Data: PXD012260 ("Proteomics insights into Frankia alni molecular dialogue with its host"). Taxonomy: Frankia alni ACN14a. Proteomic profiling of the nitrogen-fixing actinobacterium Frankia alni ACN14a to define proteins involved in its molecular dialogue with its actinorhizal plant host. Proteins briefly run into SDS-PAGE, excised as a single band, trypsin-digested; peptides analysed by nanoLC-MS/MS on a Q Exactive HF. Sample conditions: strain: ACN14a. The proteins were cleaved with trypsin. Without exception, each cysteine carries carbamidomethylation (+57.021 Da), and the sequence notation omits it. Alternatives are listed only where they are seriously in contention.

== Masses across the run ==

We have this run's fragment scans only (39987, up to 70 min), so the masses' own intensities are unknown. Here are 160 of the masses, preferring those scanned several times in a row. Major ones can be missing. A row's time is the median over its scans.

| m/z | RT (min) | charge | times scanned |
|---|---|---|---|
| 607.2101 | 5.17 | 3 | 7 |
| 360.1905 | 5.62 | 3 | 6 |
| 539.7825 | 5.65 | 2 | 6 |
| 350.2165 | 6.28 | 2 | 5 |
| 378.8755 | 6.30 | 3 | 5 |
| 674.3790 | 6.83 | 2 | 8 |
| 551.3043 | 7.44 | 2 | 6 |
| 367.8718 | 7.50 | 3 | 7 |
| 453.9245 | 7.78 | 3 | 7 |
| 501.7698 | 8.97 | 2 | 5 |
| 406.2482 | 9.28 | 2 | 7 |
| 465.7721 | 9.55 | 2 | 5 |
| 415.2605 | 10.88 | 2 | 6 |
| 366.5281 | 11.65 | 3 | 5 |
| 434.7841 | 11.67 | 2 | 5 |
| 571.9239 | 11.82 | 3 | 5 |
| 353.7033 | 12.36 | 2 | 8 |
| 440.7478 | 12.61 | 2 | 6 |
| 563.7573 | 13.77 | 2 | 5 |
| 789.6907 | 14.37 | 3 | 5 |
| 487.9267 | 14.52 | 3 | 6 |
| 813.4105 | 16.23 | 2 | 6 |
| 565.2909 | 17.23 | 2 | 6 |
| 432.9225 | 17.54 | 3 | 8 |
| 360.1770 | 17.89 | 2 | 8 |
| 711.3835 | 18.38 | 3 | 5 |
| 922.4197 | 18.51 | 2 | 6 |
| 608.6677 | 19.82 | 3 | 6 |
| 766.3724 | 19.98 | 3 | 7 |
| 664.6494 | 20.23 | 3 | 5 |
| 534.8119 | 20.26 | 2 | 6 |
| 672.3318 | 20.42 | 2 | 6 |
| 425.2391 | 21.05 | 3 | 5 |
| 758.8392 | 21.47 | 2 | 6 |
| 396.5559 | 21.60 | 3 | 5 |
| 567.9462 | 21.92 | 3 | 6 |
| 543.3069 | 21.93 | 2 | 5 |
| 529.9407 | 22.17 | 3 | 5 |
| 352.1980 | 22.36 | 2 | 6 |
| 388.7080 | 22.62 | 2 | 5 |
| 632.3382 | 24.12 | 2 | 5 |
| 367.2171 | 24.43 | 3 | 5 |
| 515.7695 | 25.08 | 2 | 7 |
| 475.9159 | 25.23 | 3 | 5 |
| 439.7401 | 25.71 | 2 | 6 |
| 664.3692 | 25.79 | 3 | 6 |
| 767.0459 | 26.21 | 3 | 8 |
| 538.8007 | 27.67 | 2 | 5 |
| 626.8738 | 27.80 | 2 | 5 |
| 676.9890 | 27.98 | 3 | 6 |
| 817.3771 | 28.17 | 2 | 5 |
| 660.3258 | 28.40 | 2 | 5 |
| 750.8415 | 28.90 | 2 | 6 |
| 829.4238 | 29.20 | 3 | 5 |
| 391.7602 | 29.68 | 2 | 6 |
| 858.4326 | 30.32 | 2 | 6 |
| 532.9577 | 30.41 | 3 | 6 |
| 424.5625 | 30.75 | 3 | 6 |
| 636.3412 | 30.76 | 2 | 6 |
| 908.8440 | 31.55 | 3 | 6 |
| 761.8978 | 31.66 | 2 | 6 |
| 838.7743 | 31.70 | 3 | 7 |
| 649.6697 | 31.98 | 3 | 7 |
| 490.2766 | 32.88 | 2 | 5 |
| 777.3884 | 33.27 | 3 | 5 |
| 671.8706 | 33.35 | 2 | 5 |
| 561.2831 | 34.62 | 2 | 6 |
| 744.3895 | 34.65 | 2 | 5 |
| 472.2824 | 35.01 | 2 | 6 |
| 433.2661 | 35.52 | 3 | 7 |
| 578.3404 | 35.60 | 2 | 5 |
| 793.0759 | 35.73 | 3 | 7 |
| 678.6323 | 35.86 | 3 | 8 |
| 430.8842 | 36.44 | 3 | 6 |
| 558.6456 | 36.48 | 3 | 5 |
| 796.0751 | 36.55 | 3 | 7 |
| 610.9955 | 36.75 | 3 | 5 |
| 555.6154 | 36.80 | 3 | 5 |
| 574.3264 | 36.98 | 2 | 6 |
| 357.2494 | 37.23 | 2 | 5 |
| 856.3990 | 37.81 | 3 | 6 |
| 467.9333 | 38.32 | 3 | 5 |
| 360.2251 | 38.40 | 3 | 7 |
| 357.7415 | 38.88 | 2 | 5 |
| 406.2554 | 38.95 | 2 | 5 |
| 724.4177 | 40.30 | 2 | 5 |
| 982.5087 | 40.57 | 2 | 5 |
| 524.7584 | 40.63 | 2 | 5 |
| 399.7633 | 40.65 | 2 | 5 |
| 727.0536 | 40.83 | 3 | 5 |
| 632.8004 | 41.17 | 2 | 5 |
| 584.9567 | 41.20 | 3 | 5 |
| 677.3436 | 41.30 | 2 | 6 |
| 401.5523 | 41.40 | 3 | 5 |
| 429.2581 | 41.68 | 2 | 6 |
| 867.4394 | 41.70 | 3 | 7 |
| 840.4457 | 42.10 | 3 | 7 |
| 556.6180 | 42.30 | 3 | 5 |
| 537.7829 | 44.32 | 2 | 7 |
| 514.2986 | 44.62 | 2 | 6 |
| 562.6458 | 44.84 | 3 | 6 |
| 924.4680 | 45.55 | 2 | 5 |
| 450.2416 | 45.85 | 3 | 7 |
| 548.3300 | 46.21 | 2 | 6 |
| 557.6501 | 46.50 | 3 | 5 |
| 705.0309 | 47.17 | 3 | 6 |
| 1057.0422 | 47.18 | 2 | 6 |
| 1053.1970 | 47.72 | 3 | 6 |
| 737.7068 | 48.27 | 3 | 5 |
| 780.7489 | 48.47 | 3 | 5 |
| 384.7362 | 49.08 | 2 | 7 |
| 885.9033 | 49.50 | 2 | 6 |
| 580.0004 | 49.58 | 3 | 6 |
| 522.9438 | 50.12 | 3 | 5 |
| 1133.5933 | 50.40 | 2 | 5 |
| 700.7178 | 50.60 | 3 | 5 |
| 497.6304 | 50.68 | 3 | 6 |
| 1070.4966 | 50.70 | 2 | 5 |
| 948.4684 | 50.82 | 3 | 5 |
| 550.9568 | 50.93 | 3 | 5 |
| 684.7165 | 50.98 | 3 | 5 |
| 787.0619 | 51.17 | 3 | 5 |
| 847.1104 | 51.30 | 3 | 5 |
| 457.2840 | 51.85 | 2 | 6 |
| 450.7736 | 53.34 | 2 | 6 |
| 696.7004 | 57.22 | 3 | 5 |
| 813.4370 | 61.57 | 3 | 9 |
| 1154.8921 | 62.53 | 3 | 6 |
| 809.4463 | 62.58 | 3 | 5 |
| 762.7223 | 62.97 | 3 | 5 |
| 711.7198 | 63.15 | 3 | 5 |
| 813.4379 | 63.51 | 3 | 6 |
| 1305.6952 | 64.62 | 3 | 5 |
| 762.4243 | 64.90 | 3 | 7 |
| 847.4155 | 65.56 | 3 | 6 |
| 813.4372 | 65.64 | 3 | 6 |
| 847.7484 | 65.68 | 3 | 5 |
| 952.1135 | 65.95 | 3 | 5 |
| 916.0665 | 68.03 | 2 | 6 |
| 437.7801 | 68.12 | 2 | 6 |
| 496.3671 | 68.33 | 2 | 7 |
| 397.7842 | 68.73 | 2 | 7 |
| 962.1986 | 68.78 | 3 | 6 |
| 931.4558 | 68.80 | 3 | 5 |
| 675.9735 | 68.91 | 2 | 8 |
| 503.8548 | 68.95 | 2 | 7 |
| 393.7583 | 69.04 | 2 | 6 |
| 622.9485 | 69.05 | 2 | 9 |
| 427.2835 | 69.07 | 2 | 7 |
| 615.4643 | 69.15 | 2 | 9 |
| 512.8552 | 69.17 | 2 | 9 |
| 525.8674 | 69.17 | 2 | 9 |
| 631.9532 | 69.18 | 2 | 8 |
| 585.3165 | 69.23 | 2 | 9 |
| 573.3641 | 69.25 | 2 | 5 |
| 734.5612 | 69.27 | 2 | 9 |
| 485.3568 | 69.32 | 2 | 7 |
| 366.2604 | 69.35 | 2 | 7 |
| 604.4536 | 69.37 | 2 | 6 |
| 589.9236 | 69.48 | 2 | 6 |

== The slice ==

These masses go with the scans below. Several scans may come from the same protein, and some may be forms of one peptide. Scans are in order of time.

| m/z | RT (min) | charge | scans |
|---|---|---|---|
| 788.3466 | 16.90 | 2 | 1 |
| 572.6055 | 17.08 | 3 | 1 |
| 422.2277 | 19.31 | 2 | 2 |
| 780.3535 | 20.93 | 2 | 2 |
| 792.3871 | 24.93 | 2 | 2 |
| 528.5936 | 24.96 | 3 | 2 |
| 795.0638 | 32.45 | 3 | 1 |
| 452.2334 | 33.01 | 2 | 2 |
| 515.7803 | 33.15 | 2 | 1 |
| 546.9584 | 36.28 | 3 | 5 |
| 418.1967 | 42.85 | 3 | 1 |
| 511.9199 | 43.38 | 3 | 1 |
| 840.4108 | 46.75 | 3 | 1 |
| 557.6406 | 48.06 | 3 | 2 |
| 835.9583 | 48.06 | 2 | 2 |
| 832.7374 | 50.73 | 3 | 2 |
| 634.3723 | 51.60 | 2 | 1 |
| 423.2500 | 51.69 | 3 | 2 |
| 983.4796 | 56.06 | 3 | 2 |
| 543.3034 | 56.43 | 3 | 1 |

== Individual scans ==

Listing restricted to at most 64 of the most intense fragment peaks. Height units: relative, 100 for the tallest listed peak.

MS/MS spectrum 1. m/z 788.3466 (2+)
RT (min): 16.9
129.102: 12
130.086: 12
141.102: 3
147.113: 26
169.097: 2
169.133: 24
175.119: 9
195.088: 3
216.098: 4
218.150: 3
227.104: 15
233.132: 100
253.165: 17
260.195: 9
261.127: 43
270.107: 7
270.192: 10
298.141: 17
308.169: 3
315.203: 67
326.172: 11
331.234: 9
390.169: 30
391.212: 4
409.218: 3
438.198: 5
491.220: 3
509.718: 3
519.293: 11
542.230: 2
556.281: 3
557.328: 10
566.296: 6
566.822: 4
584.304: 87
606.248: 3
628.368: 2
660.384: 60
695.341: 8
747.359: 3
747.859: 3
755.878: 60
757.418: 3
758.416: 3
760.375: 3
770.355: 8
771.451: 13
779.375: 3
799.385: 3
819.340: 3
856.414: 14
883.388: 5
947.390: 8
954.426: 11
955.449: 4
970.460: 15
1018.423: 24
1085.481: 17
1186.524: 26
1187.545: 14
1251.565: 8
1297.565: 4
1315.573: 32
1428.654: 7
Peak identities:
m/z 129.10: y1-H2O+
m/z 130.09: y1-NH3+
m/z 141.10: internal PA-CO
m/z 147.11: y1+
m/z 169.10: internal PA
m/z 216.10: internal SQ
m/z 218.15: y2+
m/z 233.13: a2+
m/z 261.13: b2+
m/z 270.11: internal PGD
m/z 315.20: y3+
m/z 326.17: b3-CH4SO+
m/z 390.17: b3+
m/z 438.20: internal PGDPA
m/z 491.22: b4+
m/z 566.30: y6-H2O+
m/z 584.30: y6+
m/z 606.25: b5+
m/z 695.34: y7-NH3+
m/z 799.39: y8+
m/z 856.41: y9+
m/z 970.46: y10+
m/z 1085.48: y11+
m/z 1186.52: y12+
m/z 1297.57: y13-H2O+
m/z 1315.57: y13+
m/z 1428.65: y14+
Rank 1: M(ox)IETDNGSQPGDPAK - fairly confident, 90%
Probably mixed in: REQAAM(ox)DEAPEAIK, charge 2, m/z 787.88; its peaks: y2+ 260.20, y3+ 331.23, b5+ 556.28, y5+ 557.33, y6+ 628.37, b8+ 947.39, b9+ 1018.42

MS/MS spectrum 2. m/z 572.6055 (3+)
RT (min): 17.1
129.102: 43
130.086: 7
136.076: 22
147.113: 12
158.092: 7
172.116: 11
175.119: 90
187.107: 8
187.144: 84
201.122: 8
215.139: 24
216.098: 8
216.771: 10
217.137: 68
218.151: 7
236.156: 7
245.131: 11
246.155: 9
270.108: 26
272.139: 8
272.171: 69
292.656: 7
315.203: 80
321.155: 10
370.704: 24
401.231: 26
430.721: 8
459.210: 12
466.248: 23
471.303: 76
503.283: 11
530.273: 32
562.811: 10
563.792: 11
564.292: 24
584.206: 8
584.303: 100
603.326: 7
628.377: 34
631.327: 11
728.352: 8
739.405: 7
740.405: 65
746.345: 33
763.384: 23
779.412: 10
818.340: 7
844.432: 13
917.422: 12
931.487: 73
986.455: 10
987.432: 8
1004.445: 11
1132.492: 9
Against scan 1, this peptide measures about 140.12 Da heavier. Recurring here: scan 1's y1+, y2+, y3+ and y6+. Moved by the same mass: scan 1's b3+ to 530.27 (b4+ here), b4+ to 631.33 (b5+ here).
Peak identities:
m/z 129.10: y1-H2O+
m/z 130.09: y1-NH3+
m/z 147.11: y1+
m/z 201.12: b3++
m/z 218.15: y2+
m/z 270.11: internal PGD
m/z 292.66: y6++
m/z 315.20: y3+
m/z 401.23: b3+
m/z 459.21: b8++
m/z 530.27: b4+
m/z 584.30: y6+
m/z 603.33: a5+
m/z 631.33: b5+
m/z 728.35: b6-H2O+
m/z 746.35: b6+
m/z 917.42: b8+
m/z 986.46: b9-H2O+
m/z 987.43: b9-NH3+
m/z 1004.45: b9+
m/z 1132.49: b10+
Rank 1: RMIETDNGSQPGDPAK - confident, 99%

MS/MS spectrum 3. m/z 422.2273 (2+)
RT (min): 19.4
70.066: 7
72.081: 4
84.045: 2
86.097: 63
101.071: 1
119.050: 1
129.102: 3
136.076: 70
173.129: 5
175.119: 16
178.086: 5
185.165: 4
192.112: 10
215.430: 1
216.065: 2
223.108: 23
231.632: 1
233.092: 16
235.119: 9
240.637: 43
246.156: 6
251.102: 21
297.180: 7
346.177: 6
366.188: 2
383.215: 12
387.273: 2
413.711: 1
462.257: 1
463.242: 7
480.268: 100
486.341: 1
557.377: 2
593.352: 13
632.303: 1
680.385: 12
Peak identities:
m/z 70.07: imm P
m/z 86.10: imm L/I
m/z 136.08: imm Y
m/z 175.12: y1+
m/z 223.11: a2+
m/z 233.09: b2-H2O+
m/z 235.12: internal PH
m/z 240.64: y4++
m/z 246.16: y2+
m/z 251.10: b2+
m/z 297.18: y5++
m/z 346.18: b3-H2O+
m/z 366.19: y3-NH3+
m/z 383.22: y3+
m/z 413.71: precursor-NH3++
m/z 462.26: y4-H2O+
m/z 463.24: y4-NH3+
m/z 480.27: y4+
m/z 593.35: y5+
m/z 680.39: y6+
Rank 1: YSLPHAR - confident, 99%

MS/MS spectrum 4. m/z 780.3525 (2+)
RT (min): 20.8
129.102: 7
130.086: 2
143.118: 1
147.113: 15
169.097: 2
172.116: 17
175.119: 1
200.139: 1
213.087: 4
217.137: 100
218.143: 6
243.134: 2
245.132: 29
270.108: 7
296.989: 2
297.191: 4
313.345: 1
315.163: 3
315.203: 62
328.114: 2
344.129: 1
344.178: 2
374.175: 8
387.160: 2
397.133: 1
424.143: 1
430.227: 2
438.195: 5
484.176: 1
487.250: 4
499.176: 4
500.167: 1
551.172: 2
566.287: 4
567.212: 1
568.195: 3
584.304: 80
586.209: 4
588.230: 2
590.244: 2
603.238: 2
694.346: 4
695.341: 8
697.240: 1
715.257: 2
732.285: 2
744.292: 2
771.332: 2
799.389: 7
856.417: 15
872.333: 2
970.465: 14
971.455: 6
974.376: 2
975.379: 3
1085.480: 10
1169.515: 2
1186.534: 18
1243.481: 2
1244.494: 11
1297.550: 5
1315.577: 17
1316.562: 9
Against scan 1, this peptide measures about 15.99 Da lighter. Shared peaks include scan 1's y3+, y6+, y8+, y9+, y10+, y11+, y12+ and y13+. Moved by the same mass: that scan's b2+ to 245.13, b3+ to 374.18.
Peak identities:
m/z 129.10: y1-H2O+
m/z 130.09: y1-NH3+
m/z 147.11: y1+
m/z 169.10: internal PA
m/z 200.14: y2-H2O+
m/z 213.09: internal DP
m/z 217.14: a2+
m/z 243.13: internal IE
m/z 245.13: b2+
m/z 270.11: internal PGD
m/z 297.19: y3-H2O+
m/z 315.20: y3+
m/z 374.18: b3+
m/z 387.16: internal NGSQ
m/z 430.23: y4+
m/z 438.20: internal PGDPA
m/z 487.25: y5+
m/z 584.30: y6+
m/z 590.24: b5+
m/z 694.35: y7-H2O+
m/z 695.34: y7-NH3+
m/z 744.29: b7-NH3+
m/z 799.39: y8+
m/z 856.42: y9+
m/z 970.47: y10+
m/z 1085.48: y11+
m/z 1169.52: y12-NH3+
m/z 1186.53: y12+
m/z 1315.58: y13+
Rank 1: MIETDNGSQPGDPAK - confident, 99%

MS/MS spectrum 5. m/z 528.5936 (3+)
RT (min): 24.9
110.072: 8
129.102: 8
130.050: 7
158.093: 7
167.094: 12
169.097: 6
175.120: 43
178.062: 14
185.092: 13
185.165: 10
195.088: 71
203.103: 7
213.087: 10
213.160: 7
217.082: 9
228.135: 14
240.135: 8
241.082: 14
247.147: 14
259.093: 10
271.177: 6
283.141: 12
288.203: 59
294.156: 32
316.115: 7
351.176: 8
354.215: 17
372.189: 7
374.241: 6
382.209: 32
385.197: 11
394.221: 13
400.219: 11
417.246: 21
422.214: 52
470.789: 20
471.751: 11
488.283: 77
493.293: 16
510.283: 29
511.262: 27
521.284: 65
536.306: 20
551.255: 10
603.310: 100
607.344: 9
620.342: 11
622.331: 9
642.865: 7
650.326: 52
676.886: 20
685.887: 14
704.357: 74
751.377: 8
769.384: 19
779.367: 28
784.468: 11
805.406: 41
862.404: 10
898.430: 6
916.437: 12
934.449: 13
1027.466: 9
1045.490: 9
Peak identities:
m/z 110.07: imm H
m/z 158.09: y1-NH3+
m/z 167.09: a2+
m/z 175.12: y1+
m/z 185.09: internal TT-H2O
m/z 195.09: b2+
m/z 203.10: internal TT
m/z 217.08: internal TD
m/z 228.14: internal VGA
m/z 241.08: internal EE-H2O
m/z 259.09: internal EE
m/z 271.18: y2-NH3+
m/z 288.20: y2+
m/z 294.16: b3+
m/z 316.12: internal DAE
m/z 351.18: b4+
m/z 394.22: a5+
m/z 400.22: y3-NH3+
m/z 417.25: y3+
m/z 422.21: b5+
m/z 488.28: y4+
m/z 521.28: b6+
m/z 603.31: y5+
m/z 622.33: a7+
m/z 650.33: b7+
m/z 704.36: y6+
m/z 751.38: a8+
m/z 779.37: b8+
m/z 805.41: y7+
m/z 862.40: b9-H2O+
m/z 916.44: y8-H2O+
m/z 934.45: y8+
Rank 1: GHVGAVEETTDAELR - confident, 99%

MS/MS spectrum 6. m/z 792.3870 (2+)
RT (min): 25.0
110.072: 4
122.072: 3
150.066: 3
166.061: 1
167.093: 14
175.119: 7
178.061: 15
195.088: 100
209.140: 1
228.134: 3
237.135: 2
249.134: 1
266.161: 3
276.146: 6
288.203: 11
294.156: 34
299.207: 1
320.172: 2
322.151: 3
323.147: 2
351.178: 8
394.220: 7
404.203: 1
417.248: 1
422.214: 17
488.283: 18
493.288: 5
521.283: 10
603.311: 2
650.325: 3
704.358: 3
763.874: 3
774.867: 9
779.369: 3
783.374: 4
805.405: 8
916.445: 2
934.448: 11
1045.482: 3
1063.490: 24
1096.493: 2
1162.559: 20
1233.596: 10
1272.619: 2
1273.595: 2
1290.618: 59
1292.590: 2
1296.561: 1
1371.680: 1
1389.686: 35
Same neutral mass as scan 5, at another charge and at about the same time. The peaks in common include scan 5's y1+, y2+, y3+, y4+, y5+, y6+, y7+ and y8+.
Peak identities:
m/z 110.07: imm H
m/z 167.09: a2+
m/z 175.12: y1+
m/z 195.09: b2+
m/z 209.14: internal HV-CO
m/z 228.13: internal VGA
m/z 237.14: internal HV
m/z 266.16: a3+
m/z 276.15: b3-H2O+
m/z 288.20: y2+
m/z 294.16: b3+
m/z 351.18: b4+
m/z 394.22: a5+
m/z 404.20: b5-H2O+
m/z 417.25: y3+
m/z 422.21: b5+
m/z 488.28: y4+
m/z 493.29: a6+
m/z 521.28: b6+
m/z 603.31: y5+
m/z 650.33: b7+
m/z 704.36: y6+
m/z 763.87: y14++
m/z 779.37: b8+
m/z 783.37: precursor-H2O++
m/z 805.41: y7+
m/z 916.45: y8-H2O+
m/z 934.45: y8+
m/z 1045.48: y9-H2O+
m/z 1063.49: y9+
m/z 1096.49: b11+
m/z 1162.56: y10+
m/z 1233.60: y11+
m/z 1272.62: y12-H2O+
m/z 1273.60: y12-NH3+
m/z 1290.62: y12+
m/z 1296.56: b13+
m/z 1371.68: y13-H2O+
m/z 1389.69: y13+
Rank 1: GHVGAVEETTDAELR - confident, 99%

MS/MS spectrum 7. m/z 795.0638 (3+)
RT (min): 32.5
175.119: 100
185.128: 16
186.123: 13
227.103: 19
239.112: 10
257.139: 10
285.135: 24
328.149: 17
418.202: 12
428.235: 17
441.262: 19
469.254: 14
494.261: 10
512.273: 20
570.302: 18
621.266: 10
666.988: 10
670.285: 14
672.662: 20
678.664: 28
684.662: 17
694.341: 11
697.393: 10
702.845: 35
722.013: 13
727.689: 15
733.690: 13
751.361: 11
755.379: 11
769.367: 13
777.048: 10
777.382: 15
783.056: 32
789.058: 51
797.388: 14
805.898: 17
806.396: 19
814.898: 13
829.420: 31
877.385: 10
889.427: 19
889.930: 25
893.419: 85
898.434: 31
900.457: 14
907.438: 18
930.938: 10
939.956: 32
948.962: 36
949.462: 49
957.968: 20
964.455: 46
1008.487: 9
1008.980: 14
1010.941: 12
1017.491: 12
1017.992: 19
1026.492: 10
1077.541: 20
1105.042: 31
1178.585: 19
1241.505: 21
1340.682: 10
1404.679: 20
Peak identities:
m/z 175.12: y1+
m/z 185.13: b2+
m/z 418.20: b8-NH3++
m/z 428.24: y3-H2O+
m/z 441.26: a4+
m/z 469.25: b4+
m/z 570.30: b5+
m/z 684.66: y17+++
m/z 733.69: y18+++
m/z 755.38: b7+
m/z 789.06: precursor-H2O+++
m/z 805.90: y13-H2O++
m/z 806.40: y13-NH3++
m/z 814.90: y13++
m/z 898.43: y15-H2O++
m/z 907.44: y15++
m/z 948.96: y16-H2O++
m/z 949.46: y16-NH3++
m/z 957.97: y16++
m/z 1017.49: y17-H2O++
m/z 1017.99: y17-NH3++
m/z 1026.49: y17++
m/z 1077.54: b10-NH3+
m/z 1105.04: b19++
Rank 1: IAFHTGQPIEQIERDSDRDR - fairly confident, 90%

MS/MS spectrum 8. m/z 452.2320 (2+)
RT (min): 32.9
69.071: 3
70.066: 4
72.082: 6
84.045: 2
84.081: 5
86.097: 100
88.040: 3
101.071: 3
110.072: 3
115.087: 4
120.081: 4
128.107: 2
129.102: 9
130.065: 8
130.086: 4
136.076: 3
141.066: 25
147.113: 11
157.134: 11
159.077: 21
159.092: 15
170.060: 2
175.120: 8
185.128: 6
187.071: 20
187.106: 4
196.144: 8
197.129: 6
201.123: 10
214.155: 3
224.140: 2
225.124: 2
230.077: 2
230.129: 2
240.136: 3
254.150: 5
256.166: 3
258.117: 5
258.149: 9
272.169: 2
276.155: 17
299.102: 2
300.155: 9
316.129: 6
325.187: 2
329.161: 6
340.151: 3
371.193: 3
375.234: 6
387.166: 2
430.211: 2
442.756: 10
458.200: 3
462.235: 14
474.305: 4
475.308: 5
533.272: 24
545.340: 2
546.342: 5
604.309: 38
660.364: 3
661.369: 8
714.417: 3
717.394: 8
Peak identities:
m/z 84.05: imm E-H2O
m/z 84.08: imm K-NH3
m/z 86.10: imm L/I
m/z 88.04: imm D
m/z 129.10: y1-H2O+
m/z 130.09: y1-NH3+
m/z 147.11: y1+
m/z 157.13: internal IA-CO
m/z 159.08: a2+
m/z 159.09: imm W
m/z 185.13: internal IA
m/z 187.07: b2+
m/z 256.17: internal IAA
m/z 276.16: y2+
m/z 300.16: b3+
m/z 316.13: internal WE
m/z 329.16: internal AAW
m/z 371.19: b4+
m/z 387.17: internal AWE
m/z 458.20: internal AAWE
m/z 462.24: y3+
m/z 533.27: y4+
m/z 604.31: y5+
m/z 717.39: y6+
Rank 1: ADIAAWEK - confident, 99%
Probably mixed in: QLDAVSLR, charge 2, m/z 451.26; its peaks: y1+ 175.12, y3+ 375.23, y4+ 474.31, y5+ 545.34, y6+ 660.36

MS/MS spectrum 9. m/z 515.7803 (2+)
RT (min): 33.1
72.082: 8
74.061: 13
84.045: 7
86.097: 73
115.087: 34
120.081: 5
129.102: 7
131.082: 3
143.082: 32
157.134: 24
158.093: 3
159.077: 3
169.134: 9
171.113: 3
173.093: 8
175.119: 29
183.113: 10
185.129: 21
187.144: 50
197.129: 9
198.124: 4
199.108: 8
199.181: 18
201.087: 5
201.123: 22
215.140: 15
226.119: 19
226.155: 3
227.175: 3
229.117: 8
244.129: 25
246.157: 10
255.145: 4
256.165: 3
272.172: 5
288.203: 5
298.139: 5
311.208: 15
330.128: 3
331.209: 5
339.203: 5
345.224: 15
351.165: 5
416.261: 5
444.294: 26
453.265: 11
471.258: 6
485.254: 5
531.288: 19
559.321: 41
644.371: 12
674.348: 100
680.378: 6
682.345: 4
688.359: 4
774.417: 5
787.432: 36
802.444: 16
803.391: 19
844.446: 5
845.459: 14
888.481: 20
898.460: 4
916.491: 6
Peak identities:
m/z 72.08: imm V
m/z 74.06: imm T
m/z 86.10: imm L/I
m/z 115.09: a2+
m/z 143.08: b2+
m/z 158.09: y1-NH3+
m/z 171.11: internal VA
m/z 173.09: internal AT
m/z 175.12: y1+
m/z 187.14: internal TL-CO
m/z 197.13: internal TL-H2O
m/z 201.12: internal LD-CO
m/z 215.14: internal TL
m/z 226.12: b3-H2O+
m/z 229.12: internal LD
m/z 244.13: b3+
m/z 246.16: y2+
m/z 330.13: internal DDV
m/z 339.20: b4-H2O+
m/z 345.22: y3+
m/z 444.29: y4+
m/z 471.26: y9-H2O++
m/z 559.32: y5+
m/z 674.35: y6+
m/z 787.43: y7+
m/z 888.48: y8+
Rank 1: AATLDDVVAR - confident, 99%

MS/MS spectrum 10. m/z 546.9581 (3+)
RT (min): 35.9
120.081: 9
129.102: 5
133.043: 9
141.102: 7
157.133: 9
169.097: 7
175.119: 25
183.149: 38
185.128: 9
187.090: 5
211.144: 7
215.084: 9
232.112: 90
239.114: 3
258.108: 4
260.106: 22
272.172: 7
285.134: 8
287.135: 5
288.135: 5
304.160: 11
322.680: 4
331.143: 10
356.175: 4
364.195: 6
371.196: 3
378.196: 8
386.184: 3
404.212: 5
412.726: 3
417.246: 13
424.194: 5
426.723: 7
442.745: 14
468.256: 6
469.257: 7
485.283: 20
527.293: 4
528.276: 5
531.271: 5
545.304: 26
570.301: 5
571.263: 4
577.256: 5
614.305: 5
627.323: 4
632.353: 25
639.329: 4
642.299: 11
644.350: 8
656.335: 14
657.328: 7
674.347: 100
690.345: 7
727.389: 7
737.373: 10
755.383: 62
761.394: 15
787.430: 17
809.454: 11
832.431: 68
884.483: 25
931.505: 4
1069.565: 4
Relative to scan 7, the neutral mass is about 744.32 Da lighter. Recurring here: that scan's b2+, b4+, b5+, b7+ and y1+. Moved by the same mass, divided by the ion's charge: that scan's y13++ to 442.75 (y7++ here).
Peak identities:
m/z 120.08: imm F
m/z 157.13: a2+
m/z 175.12: y1+
m/z 183.15: internal PI-CO
m/z 185.13: b2+
m/z 211.14: internal PI
m/z 239.11: internal HT
m/z 258.11: internal EQ
m/z 285.13: internal FH
m/z 287.14: y2-NH3+
m/z 304.16: y2+
m/z 378.20: b7++
m/z 386.18: internal FHT
m/z 417.25: y3+
m/z 424.19: internal HTGQ
m/z 426.72: b8++
m/z 442.75: y7++
m/z 469.26: b4+
m/z 527.29: y4-H2O+
m/z 528.28: y4-NH3+
m/z 545.30: y4+
m/z 570.30: b5+
m/z 627.32: b6+
m/z 656.34: y5-H2O+
m/z 674.35: y5+
m/z 727.39: a7+
m/z 737.37: b7-H2O+
m/z 755.38: b7+
m/z 787.43: y6+
m/z 884.48: y7+
m/z 1069.57: y9+
Rank 1: IAFHTGQPIEQIER - confident, 99%

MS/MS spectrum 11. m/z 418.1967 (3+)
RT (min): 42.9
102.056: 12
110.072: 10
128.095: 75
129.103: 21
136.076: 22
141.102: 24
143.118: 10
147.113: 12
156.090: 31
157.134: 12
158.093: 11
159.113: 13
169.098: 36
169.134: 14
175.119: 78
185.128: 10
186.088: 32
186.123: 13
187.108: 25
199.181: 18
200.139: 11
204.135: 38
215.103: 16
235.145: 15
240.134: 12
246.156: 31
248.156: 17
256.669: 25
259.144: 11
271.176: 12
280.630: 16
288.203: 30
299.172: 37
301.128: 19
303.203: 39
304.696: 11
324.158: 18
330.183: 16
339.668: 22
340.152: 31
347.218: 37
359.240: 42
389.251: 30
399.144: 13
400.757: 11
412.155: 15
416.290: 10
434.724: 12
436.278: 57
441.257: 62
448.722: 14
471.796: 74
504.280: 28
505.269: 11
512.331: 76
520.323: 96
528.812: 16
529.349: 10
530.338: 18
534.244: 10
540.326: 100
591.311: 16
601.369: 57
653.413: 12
Peak identities: none made
Rank 1: no reliable match
A peptide near this m/z would explain some peaks: GRLNVLANIVGK, charge 3, m/z 418.60; its peaks: y1+ 147.11, y2+ 204.14, y3+ 303.20, y4+ 416.29, b4+ 441.26, b5+ 540.33, y6+ 601.37, b6+ 653.41

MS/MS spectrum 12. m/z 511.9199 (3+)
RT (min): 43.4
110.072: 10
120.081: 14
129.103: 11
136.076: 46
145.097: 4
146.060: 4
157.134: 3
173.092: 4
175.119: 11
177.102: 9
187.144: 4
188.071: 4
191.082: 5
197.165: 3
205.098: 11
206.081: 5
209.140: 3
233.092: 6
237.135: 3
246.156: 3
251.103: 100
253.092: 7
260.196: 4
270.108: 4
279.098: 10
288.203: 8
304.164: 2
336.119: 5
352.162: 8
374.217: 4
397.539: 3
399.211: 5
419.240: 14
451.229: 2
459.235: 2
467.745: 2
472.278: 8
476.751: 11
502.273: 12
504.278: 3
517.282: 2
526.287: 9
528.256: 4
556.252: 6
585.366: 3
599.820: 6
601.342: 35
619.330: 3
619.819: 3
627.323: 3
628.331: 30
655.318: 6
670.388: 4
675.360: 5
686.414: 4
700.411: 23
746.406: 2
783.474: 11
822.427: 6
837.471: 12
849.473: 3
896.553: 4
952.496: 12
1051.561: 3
Peak identities:
m/z 110.07: imm H
m/z 120.08: imm F
m/z 136.08: imm Y
m/z 175.12: y1+
m/z 177.10: internal GF-CO
m/z 205.10: internal GF
m/z 209.14: internal HV-CO
m/z 237.14: internal HV
m/z 246.16: y2+
m/z 251.10: a2+
m/z 253.09: internal DH
m/z 279.10: b2+
m/z 304.16: internal GFV
m/z 336.12: b3+
m/z 352.16: internal VDH
m/z 374.22: y3+
m/z 419.24: y7++
m/z 451.23: internal VDHV
m/z 467.75: y8-H2O++
m/z 476.75: y8++
m/z 502.27: y4+
m/z 517.28: y9-H2O++
m/z 526.29: y9++
m/z 599.82: y10++
m/z 601.34: y5+
m/z 619.33: y11-H2O++
m/z 619.82: y11-NH3++
m/z 628.33: y11++
m/z 700.41: y6+
m/z 837.47: y7+
m/z 952.50: y8+
m/z 1051.56: y9+
Rank 1: DYGFVDHVVQQAR - confident, 99%

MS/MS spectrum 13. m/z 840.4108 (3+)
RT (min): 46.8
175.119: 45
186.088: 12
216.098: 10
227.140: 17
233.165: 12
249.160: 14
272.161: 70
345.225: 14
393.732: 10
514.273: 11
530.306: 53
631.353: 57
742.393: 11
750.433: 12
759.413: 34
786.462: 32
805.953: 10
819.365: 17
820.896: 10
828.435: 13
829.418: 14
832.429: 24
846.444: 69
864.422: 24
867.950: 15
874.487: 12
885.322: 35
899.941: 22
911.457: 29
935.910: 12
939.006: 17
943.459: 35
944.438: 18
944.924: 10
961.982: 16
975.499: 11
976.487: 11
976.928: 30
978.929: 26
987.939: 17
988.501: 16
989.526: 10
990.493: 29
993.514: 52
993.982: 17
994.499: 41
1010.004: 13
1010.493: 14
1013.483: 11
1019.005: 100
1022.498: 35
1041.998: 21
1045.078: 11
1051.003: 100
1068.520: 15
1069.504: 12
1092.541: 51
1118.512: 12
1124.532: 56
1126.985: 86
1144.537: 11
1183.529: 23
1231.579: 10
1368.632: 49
Peak identities:
m/z 175.12: y1+
m/z 216.10: internal GGT
m/z 272.16: b3+
m/z 393.73: y7++
m/z 786.46: y7+
m/z 832.43: y16-CH4SO++
m/z 864.42: y16++
m/z 899.94: y17++
m/z 911.46: y18-CH4SO++
m/z 943.46: y18++
m/z 961.98: y19-CH4SO++
m/z 990.49: y20-CH4SO++
m/z 993.98: y19++
m/z 1013.48: y20-H2O++
m/z 1019.01: y21-CH4SO++
m/z 1022.50: y20++
m/z 1042.00: y21-H2O++
m/z 1051.00: y21++
m/z 1092.54: y22-CH4SO++
m/z 1124.53: y22++
Rank 1: TGLFGGTSASTAM(ox)SVYADTVGPTRR - fairly confident, 90%

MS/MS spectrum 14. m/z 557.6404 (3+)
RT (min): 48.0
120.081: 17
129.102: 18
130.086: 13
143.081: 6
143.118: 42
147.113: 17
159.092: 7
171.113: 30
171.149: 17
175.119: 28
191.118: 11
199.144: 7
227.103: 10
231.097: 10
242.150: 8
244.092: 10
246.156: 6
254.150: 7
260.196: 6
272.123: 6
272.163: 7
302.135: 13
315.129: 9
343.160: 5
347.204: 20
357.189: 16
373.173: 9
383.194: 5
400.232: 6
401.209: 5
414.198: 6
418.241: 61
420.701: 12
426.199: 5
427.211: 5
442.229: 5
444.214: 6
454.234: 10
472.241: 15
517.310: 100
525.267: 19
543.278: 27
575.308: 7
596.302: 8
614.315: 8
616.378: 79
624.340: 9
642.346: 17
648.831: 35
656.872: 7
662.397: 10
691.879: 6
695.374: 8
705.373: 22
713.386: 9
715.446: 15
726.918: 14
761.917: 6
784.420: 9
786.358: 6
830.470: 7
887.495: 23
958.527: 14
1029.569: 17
Peak identities:
m/z 143.08: internal AA
m/z 143.12: a2+
m/z 171.11: b2+
m/z 171.15: internal VV-CO
m/z 175.12: y1+
m/z 199.14: internal VV
m/z 231.10: internal TE
m/z 242.15: internal AAV
m/z 244.09: internal AGD
m/z 246.16: y2+
m/z 254.15: b3-H2O+
m/z 272.12: internal EAA
m/z 272.16: b3+
m/z 302.14: internal TEA
m/z 315.13: internal AAGD
m/z 343.16: internal AGDV
m/z 347.20: y3+
m/z 373.17: internal TEAA
m/z 383.19: b4-H2O+
m/z 400.23: y4-H2O+
m/z 418.24: y4+
m/z 454.23: b5-H2O+
m/z 472.24: b5+
m/z 517.31: y5+
m/z 525.27: b6-H2O+
m/z 543.28: b6+
m/z 616.38: y6+
m/z 624.34: b7-H2O+
m/z 642.35: b7+
m/z 695.37: b8-H2O+
m/z 713.39: b8+
m/z 715.45: y7+
m/z 784.42: b9+
m/z 830.47: y8+
m/z 887.50: y9+
m/z 958.53: y10+
m/z 1029.57: y11+
Rank 1: AVTEAAVAAGDVVVATAR - confident, 99%

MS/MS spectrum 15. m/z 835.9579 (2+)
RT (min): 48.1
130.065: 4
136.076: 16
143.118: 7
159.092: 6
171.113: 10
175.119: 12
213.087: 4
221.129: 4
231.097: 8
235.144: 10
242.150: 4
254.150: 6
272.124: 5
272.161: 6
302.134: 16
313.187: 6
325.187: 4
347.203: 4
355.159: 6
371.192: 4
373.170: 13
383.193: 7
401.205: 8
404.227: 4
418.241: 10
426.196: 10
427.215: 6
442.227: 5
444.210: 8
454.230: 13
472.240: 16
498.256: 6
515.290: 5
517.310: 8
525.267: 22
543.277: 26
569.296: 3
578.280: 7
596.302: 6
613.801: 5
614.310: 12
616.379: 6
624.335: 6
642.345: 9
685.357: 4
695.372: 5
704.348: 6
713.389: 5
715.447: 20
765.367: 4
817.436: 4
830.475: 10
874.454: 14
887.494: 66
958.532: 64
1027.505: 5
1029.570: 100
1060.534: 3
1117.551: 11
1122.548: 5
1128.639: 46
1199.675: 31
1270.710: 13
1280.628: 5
Same neutral mass as scan 14, at another charge and at about the same time. The peaks in common include that scan's y4+, y5+, y6+, y7+, y8+, y9+, y10+ and y11+.
Peak identities:
m/z 143.12: a2+
m/z 171.11: b2+
m/z 175.12: y1+
m/z 213.09: internal TE-H2O
m/z 231.10: internal TE
m/z 242.15: internal AAV
m/z 254.15: b3-H2O+
m/z 272.12: internal EAA
m/z 272.16: b3+
m/z 302.13: internal TEA
m/z 313.19: internal AAVA
m/z 347.20: y3+
m/z 371.19: internal EAAV
m/z 373.17: internal TEAA
m/z 383.19: b4-H2O+
m/z 401.21: b4+
m/z 418.24: y4+
m/z 454.23: b5-H2O+
m/z 472.24: b5+
m/z 515.29: y11++
m/z 517.31: y5+
m/z 525.27: b6-H2O+
m/z 543.28: b6+
m/z 616.38: y6+
m/z 624.34: b7-H2O+
m/z 642.35: b7+
m/z 695.37: b8-H2O+
m/z 713.39: b8+
m/z 715.45: y7+
m/z 830.48: y8+
m/z 887.49: y9+
m/z 958.53: y10+
m/z 1029.57: y11+
m/z 1128.64: y12+
m/z 1199.68: y13+
m/z 1270.71: y14+
Rank 1: AVTEAAVAAGDVVVATAR - confident, 99%

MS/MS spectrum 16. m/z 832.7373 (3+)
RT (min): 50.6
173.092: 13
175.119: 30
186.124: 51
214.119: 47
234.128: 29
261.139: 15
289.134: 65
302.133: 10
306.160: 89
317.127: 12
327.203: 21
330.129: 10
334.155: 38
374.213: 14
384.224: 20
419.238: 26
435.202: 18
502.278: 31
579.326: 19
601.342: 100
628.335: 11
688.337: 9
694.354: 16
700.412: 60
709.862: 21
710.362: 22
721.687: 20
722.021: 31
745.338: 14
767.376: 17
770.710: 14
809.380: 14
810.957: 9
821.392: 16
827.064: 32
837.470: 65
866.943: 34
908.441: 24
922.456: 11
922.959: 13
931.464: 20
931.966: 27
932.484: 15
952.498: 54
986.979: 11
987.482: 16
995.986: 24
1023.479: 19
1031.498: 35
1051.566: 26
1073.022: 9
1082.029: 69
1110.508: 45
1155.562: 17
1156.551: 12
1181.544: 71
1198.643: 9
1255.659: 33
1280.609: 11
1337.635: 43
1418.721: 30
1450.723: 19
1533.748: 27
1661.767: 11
Relative to scan 12, this peptide measures about 962.45 Da heavier. The peaks in common include that scan's y4+, y5+, y6+, y7+, y7++, y8+, y9+ and y11++.
Peak identities:
m/z 173.09: internal TA
m/z 175.12: y1+
m/z 302.13: internal TAE
m/z 306.16: a2+
m/z 330.13: internal AEE
m/z 334.16: b2+
m/z 374.21: y3+
m/z 419.24: y7++
m/z 435.20: b3+
m/z 502.28: y4+
m/z 601.34: y5+
m/z 628.34: y11++
m/z 700.41: y6+
m/z 709.86: y12++
m/z 710.36: y12++ isotope
m/z 721.69: y19+++
m/z 722.02: y19+++ isotope
m/z 767.38: y13++
m/z 770.71: y20+++
m/z 827.06: precursor-NH3+++
m/z 837.47: y7+
m/z 866.94: y15++
m/z 922.46: y16-H2O++
m/z 922.96: y16-NH3++
m/z 931.46: y16++
m/z 931.97: y16++ isotope
m/z 952.50: y8+
m/z 986.98: y17-H2O++
m/z 987.48: y17-NH3++
m/z 995.99: y17++
m/z 1031.50: y18++
m/z 1051.57: y9+
m/z 1073.02: y19-H2O++
m/z 1082.03: y19++
m/z 1155.56: y20++
m/z 1198.64: y10+
m/z 1255.66: y11+
m/z 1418.72: y12+
m/z 1533.75: y13+
Rank 1: WFTAEEAKDYGFVDHVVQQAR - confident, 99%
Probably mixed in: NVLGVASDVDDYQIR, charge 2, m/z 832.42; its peaks: b2+ 214.12, b3+ 327.20, b4+ 384.22, y4+ 579.33, y5+ 694.35, y6+ 809.38, y8+ 1023.48, y9+ 1110.51, y10+ 1181.54, y11+ 1280.61, y12+ 1337.64, y13+ 1450.72

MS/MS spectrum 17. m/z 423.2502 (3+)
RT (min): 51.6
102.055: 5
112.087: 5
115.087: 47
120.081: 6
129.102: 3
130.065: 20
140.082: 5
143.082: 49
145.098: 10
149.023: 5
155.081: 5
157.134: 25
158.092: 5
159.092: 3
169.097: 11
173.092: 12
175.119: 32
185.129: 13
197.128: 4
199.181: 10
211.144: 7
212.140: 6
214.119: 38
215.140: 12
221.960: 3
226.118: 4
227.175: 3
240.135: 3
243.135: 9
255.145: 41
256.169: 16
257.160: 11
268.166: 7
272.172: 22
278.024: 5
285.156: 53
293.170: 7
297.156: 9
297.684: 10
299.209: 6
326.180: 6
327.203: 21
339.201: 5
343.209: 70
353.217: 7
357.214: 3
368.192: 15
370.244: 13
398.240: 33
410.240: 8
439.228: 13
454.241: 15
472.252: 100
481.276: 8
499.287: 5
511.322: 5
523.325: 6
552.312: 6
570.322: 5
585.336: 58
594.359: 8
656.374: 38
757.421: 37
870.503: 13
Peak identities:
m/z 102.06: imm E
m/z 112.09: imm R-NH3
m/z 115.09: a2+
m/z 143.08: b2+
m/z 145.10: internal TA-CO
m/z 155.08: internal TA-H2O
m/z 157.13: internal AI-CO
m/z 158.09: y1-NH3+
m/z 169.10: internal AP
m/z 173.09: internal TA
m/z 175.12: y1+
m/z 185.13: internal AI
m/z 197.13: internal IT-H2O
m/z 199.18: internal II-CO
m/z 214.12: b3+
m/z 215.14: internal IT
m/z 227.18: internal II
m/z 243.14: internal LE
m/z 255.15: y2-NH3+
m/z 257.16: a4+
m/z 272.17: y2+
m/z 285.16: b4+
m/z 293.17: y5++
m/z 326.18: y3-NH3+
m/z 327.20: internal AAAI
m/z 343.21: y3+
m/z 370.24: a5+
m/z 398.24: b5+
m/z 454.24: y4-H2O+
m/z 472.25: y4+
m/z 511.32: b6+
m/z 585.34: y5+
m/z 594.36: b7-H2O+
m/z 656.37: y6+
m/z 757.42: y7+
m/z 870.50: y8+
Rank 1: AAAAIITALEAPR - confident, 99%

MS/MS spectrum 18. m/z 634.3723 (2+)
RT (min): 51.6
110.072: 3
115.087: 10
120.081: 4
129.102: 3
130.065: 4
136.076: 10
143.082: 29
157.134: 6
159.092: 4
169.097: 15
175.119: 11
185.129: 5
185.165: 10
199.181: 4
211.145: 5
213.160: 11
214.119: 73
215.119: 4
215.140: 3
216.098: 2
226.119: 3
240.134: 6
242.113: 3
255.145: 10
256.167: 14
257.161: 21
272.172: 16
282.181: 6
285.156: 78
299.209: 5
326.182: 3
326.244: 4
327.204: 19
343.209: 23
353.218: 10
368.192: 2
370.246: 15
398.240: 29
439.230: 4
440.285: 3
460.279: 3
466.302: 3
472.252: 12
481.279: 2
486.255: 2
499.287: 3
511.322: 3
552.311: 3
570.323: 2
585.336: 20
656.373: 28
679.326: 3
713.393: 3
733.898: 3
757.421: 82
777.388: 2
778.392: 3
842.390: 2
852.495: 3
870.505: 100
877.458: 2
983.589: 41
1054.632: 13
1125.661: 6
The same neutral mass as scan 17, in a different charge state and at about the same time. The peaks in common include that scan's y1+, y2+, y3+, y4+, y5+, y6+, y7+ and y8+.
Peak identities:
m/z 115.09: a2+
m/z 143.08: b2+
m/z 157.13: internal AI-CO
m/z 169.10: internal AP
m/z 175.12: y1+
m/z 185.13: internal AI
m/z 214.12: b3+
m/z 215.12: b3+ isotope
m/z 215.14: internal IT
m/z 255.15: y2-NH3+
m/z 256.17: internal AAI
m/z 257.16: a4+
m/z 272.17: y2+
m/z 285.16: b4+
m/z 326.18: y3-NH3+
m/z 327.20: internal AAAI
m/z 343.21: y3+
m/z 370.25: a5+
m/z 398.24: b5+
m/z 472.25: y4+
m/z 511.32: b6+
m/z 585.34: y5+
m/z 656.37: y6+
m/z 757.42: y7+
m/z 852.50: y8-H2O+
m/z 870.51: y8+
m/z 983.59: y9+
m/z 1054.63: y10+
m/z 1125.66: y11+
Rank 1: AAAAIITALEAPR - confident, 99%

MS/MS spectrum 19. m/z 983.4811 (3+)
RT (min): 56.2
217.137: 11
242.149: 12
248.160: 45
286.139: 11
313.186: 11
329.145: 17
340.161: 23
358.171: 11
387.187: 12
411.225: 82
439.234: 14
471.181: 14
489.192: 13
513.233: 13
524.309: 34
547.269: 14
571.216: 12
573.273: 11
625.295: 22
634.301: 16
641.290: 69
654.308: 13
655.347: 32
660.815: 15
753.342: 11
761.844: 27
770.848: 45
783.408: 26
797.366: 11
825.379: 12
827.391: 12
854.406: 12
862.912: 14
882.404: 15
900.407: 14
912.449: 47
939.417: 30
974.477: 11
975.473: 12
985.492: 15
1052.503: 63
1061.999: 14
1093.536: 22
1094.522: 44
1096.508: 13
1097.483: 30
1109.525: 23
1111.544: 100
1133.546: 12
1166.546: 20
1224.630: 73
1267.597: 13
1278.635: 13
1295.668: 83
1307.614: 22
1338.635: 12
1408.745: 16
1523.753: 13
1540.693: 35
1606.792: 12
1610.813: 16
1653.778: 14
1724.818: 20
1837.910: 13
Peak identities:
m/z 217.14: a2+
m/z 242.15: internal IQ
m/z 248.16: y2+
m/z 313.19: internal AIQ
m/z 329.15: internal QAE
m/z 387.19: internal ASDI
m/z 411.23: y3+
m/z 513.23: b4+
m/z 524.31: y4+
m/z 547.27: y9-H2O++
m/z 625.30: b13-H2O++
m/z 634.30: b13++
m/z 641.29: b5+
m/z 655.35: y5+
m/z 660.82: b14-H2O++
m/z 761.84: b16-H2O++
m/z 770.85: b16++
m/z 783.41: y6+
m/z 825.38: b7+
m/z 827.39: b17++
m/z 854.41: a8+
m/z 862.91: b18++
m/z 882.40: b8+
m/z 912.45: y7+
m/z 939.42: b9+
m/z 974.48: b20-H2O++
m/z 1052.50: b10+
m/z 1093.54: y9-H2O+
m/z 1094.52: y9-NH3+
m/z 1109.53: b11+
m/z 1111.54: y9+
m/z 1166.55: b12+
m/z 1224.63: y10+
m/z 1267.60: b13+
m/z 1278.64: y11-NH3+
m/z 1295.67: y11+
m/z 1338.64: b14+
m/z 1408.75: y12+
m/z 1540.69: b16+
m/z 1610.81: y14+
m/z 1653.78: b17+
m/z 1724.82: b18+
m/z 1837.91: b19+
Rank 1: IMMHQPSGGIGGTASDIAIQAEQMLYTK - confident, 99%

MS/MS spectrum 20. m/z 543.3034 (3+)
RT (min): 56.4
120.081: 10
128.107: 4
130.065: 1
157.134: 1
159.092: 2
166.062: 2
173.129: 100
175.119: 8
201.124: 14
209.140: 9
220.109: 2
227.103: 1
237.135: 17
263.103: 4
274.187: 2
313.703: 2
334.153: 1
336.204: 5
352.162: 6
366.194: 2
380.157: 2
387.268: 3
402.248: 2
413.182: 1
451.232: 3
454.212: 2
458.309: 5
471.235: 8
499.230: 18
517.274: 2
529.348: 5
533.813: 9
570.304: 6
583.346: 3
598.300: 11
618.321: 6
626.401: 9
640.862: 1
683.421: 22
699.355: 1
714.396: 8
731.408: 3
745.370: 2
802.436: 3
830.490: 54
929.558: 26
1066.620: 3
Peak identities:
m/z 120.08: imm F
m/z 173.13: a2+
m/z 175.12: y1+
m/z 201.12: b2+
m/z 209.14: internal VH-CO
m/z 237.14: internal VH
m/z 263.10: internal FD
m/z 274.19: y2+
m/z 313.70: y6++
m/z 336.20: internal VHV
m/z 352.16: internal DVH
m/z 387.27: y3+
m/z 451.23: internal DVHV
m/z 458.31: y4+
m/z 499.23: internal FDVH
m/z 529.35: y5+
m/z 533.81: y10++
m/z 583.35: y11++
m/z 626.40: y6+
m/z 640.86: y12++
m/z 683.42: y7+
m/z 714.40: y13++
m/z 830.49: y8+
m/z 929.56: y9+
m/z 1066.62: y10+
Rank 1: SLFDVHVFGPAALVR - confident, 99%

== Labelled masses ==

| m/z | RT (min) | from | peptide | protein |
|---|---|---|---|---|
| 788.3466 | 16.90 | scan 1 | M(ox)IETDNGSQPGDPAK | Short-chain oxidoreductase (Q0RHF9) |
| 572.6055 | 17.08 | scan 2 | RMIETDNGSQPGDPAK | Short-chain oxidoreductase (Q0RHF9) |
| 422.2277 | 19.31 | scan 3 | YSLPHAR | clpP |
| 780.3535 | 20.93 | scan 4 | MIETDNGSQPGDPAK | Short-chain oxidoreductase (Q0RHF9) |
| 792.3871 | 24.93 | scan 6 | GHVGAVEETTDAELR | Short-chain oxidoreductase (Q0RHF9) |
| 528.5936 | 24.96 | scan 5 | GHVGAVEETTDAELR | Short-chain oxidoreductase (Q0RHF9) |
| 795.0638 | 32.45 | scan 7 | IAFHTGQPIEQIERDSDRDR | clpP |
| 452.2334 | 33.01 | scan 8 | ADIAAWEK | Short-chain oxidoreductase (Q0RHF9) |
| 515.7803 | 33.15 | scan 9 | AATLDDVVAR | Short-chain oxidoreductase (Q0RHF9) |
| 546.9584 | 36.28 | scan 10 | IAFHTGQPIEQIER | clpP |
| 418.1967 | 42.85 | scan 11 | not assigned | - |
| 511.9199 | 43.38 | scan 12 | DYGFVDHVVQQAR | clpP |
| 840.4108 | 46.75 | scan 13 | TGLFGGTSASTAM(ox)SVYADTVGPTRR | Short-chain oxidoreductase (Q0RHF9) |
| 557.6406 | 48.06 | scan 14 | AVTEAAVAAGDVVVATAR | Short-chain oxidoreductase (Q0RHF9) |
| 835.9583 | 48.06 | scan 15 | AVTEAAVAAGDVVVATAR | Short-chain oxidoreductase (Q0RHF9) |
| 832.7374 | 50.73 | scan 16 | WFTAEEAKDYGFVDHVVQQAR | clpP |
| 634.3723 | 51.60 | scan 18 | AAAAIITALEAPR | Short-chain oxidoreductase (Q0RHF9) |
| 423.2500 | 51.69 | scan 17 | AAAAIITALEAPR | Short-chain oxidoreductase (Q0RHF9) |
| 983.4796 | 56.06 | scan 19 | IMMHQPSGGIGGTASDIAIQAEQMLYTK | clpP |
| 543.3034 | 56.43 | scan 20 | SLFDVHVFGPAALVR | Short-chain oxidoreductase (Q0RHF9) |

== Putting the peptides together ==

- Scans 1, 2, 4, 5, 6, 8, 9, 13, 14, 15, 17, 18 and 20: 9 peptides of Short-chain oxidoreductase (FRAAL4427, Q0RHF9). These scans cover residues 11-28, 30-39, 81-110, 177-229 and 253-260 of its 269 residues.
- Scans 3, 7, 10, 12, 16 and 19: 6 peptides of ATP-dependent Clp protease proteolytic subunit (clpP, Q0RPH3). These scans cover residues 123-157 and 164-204 of its 213 residues.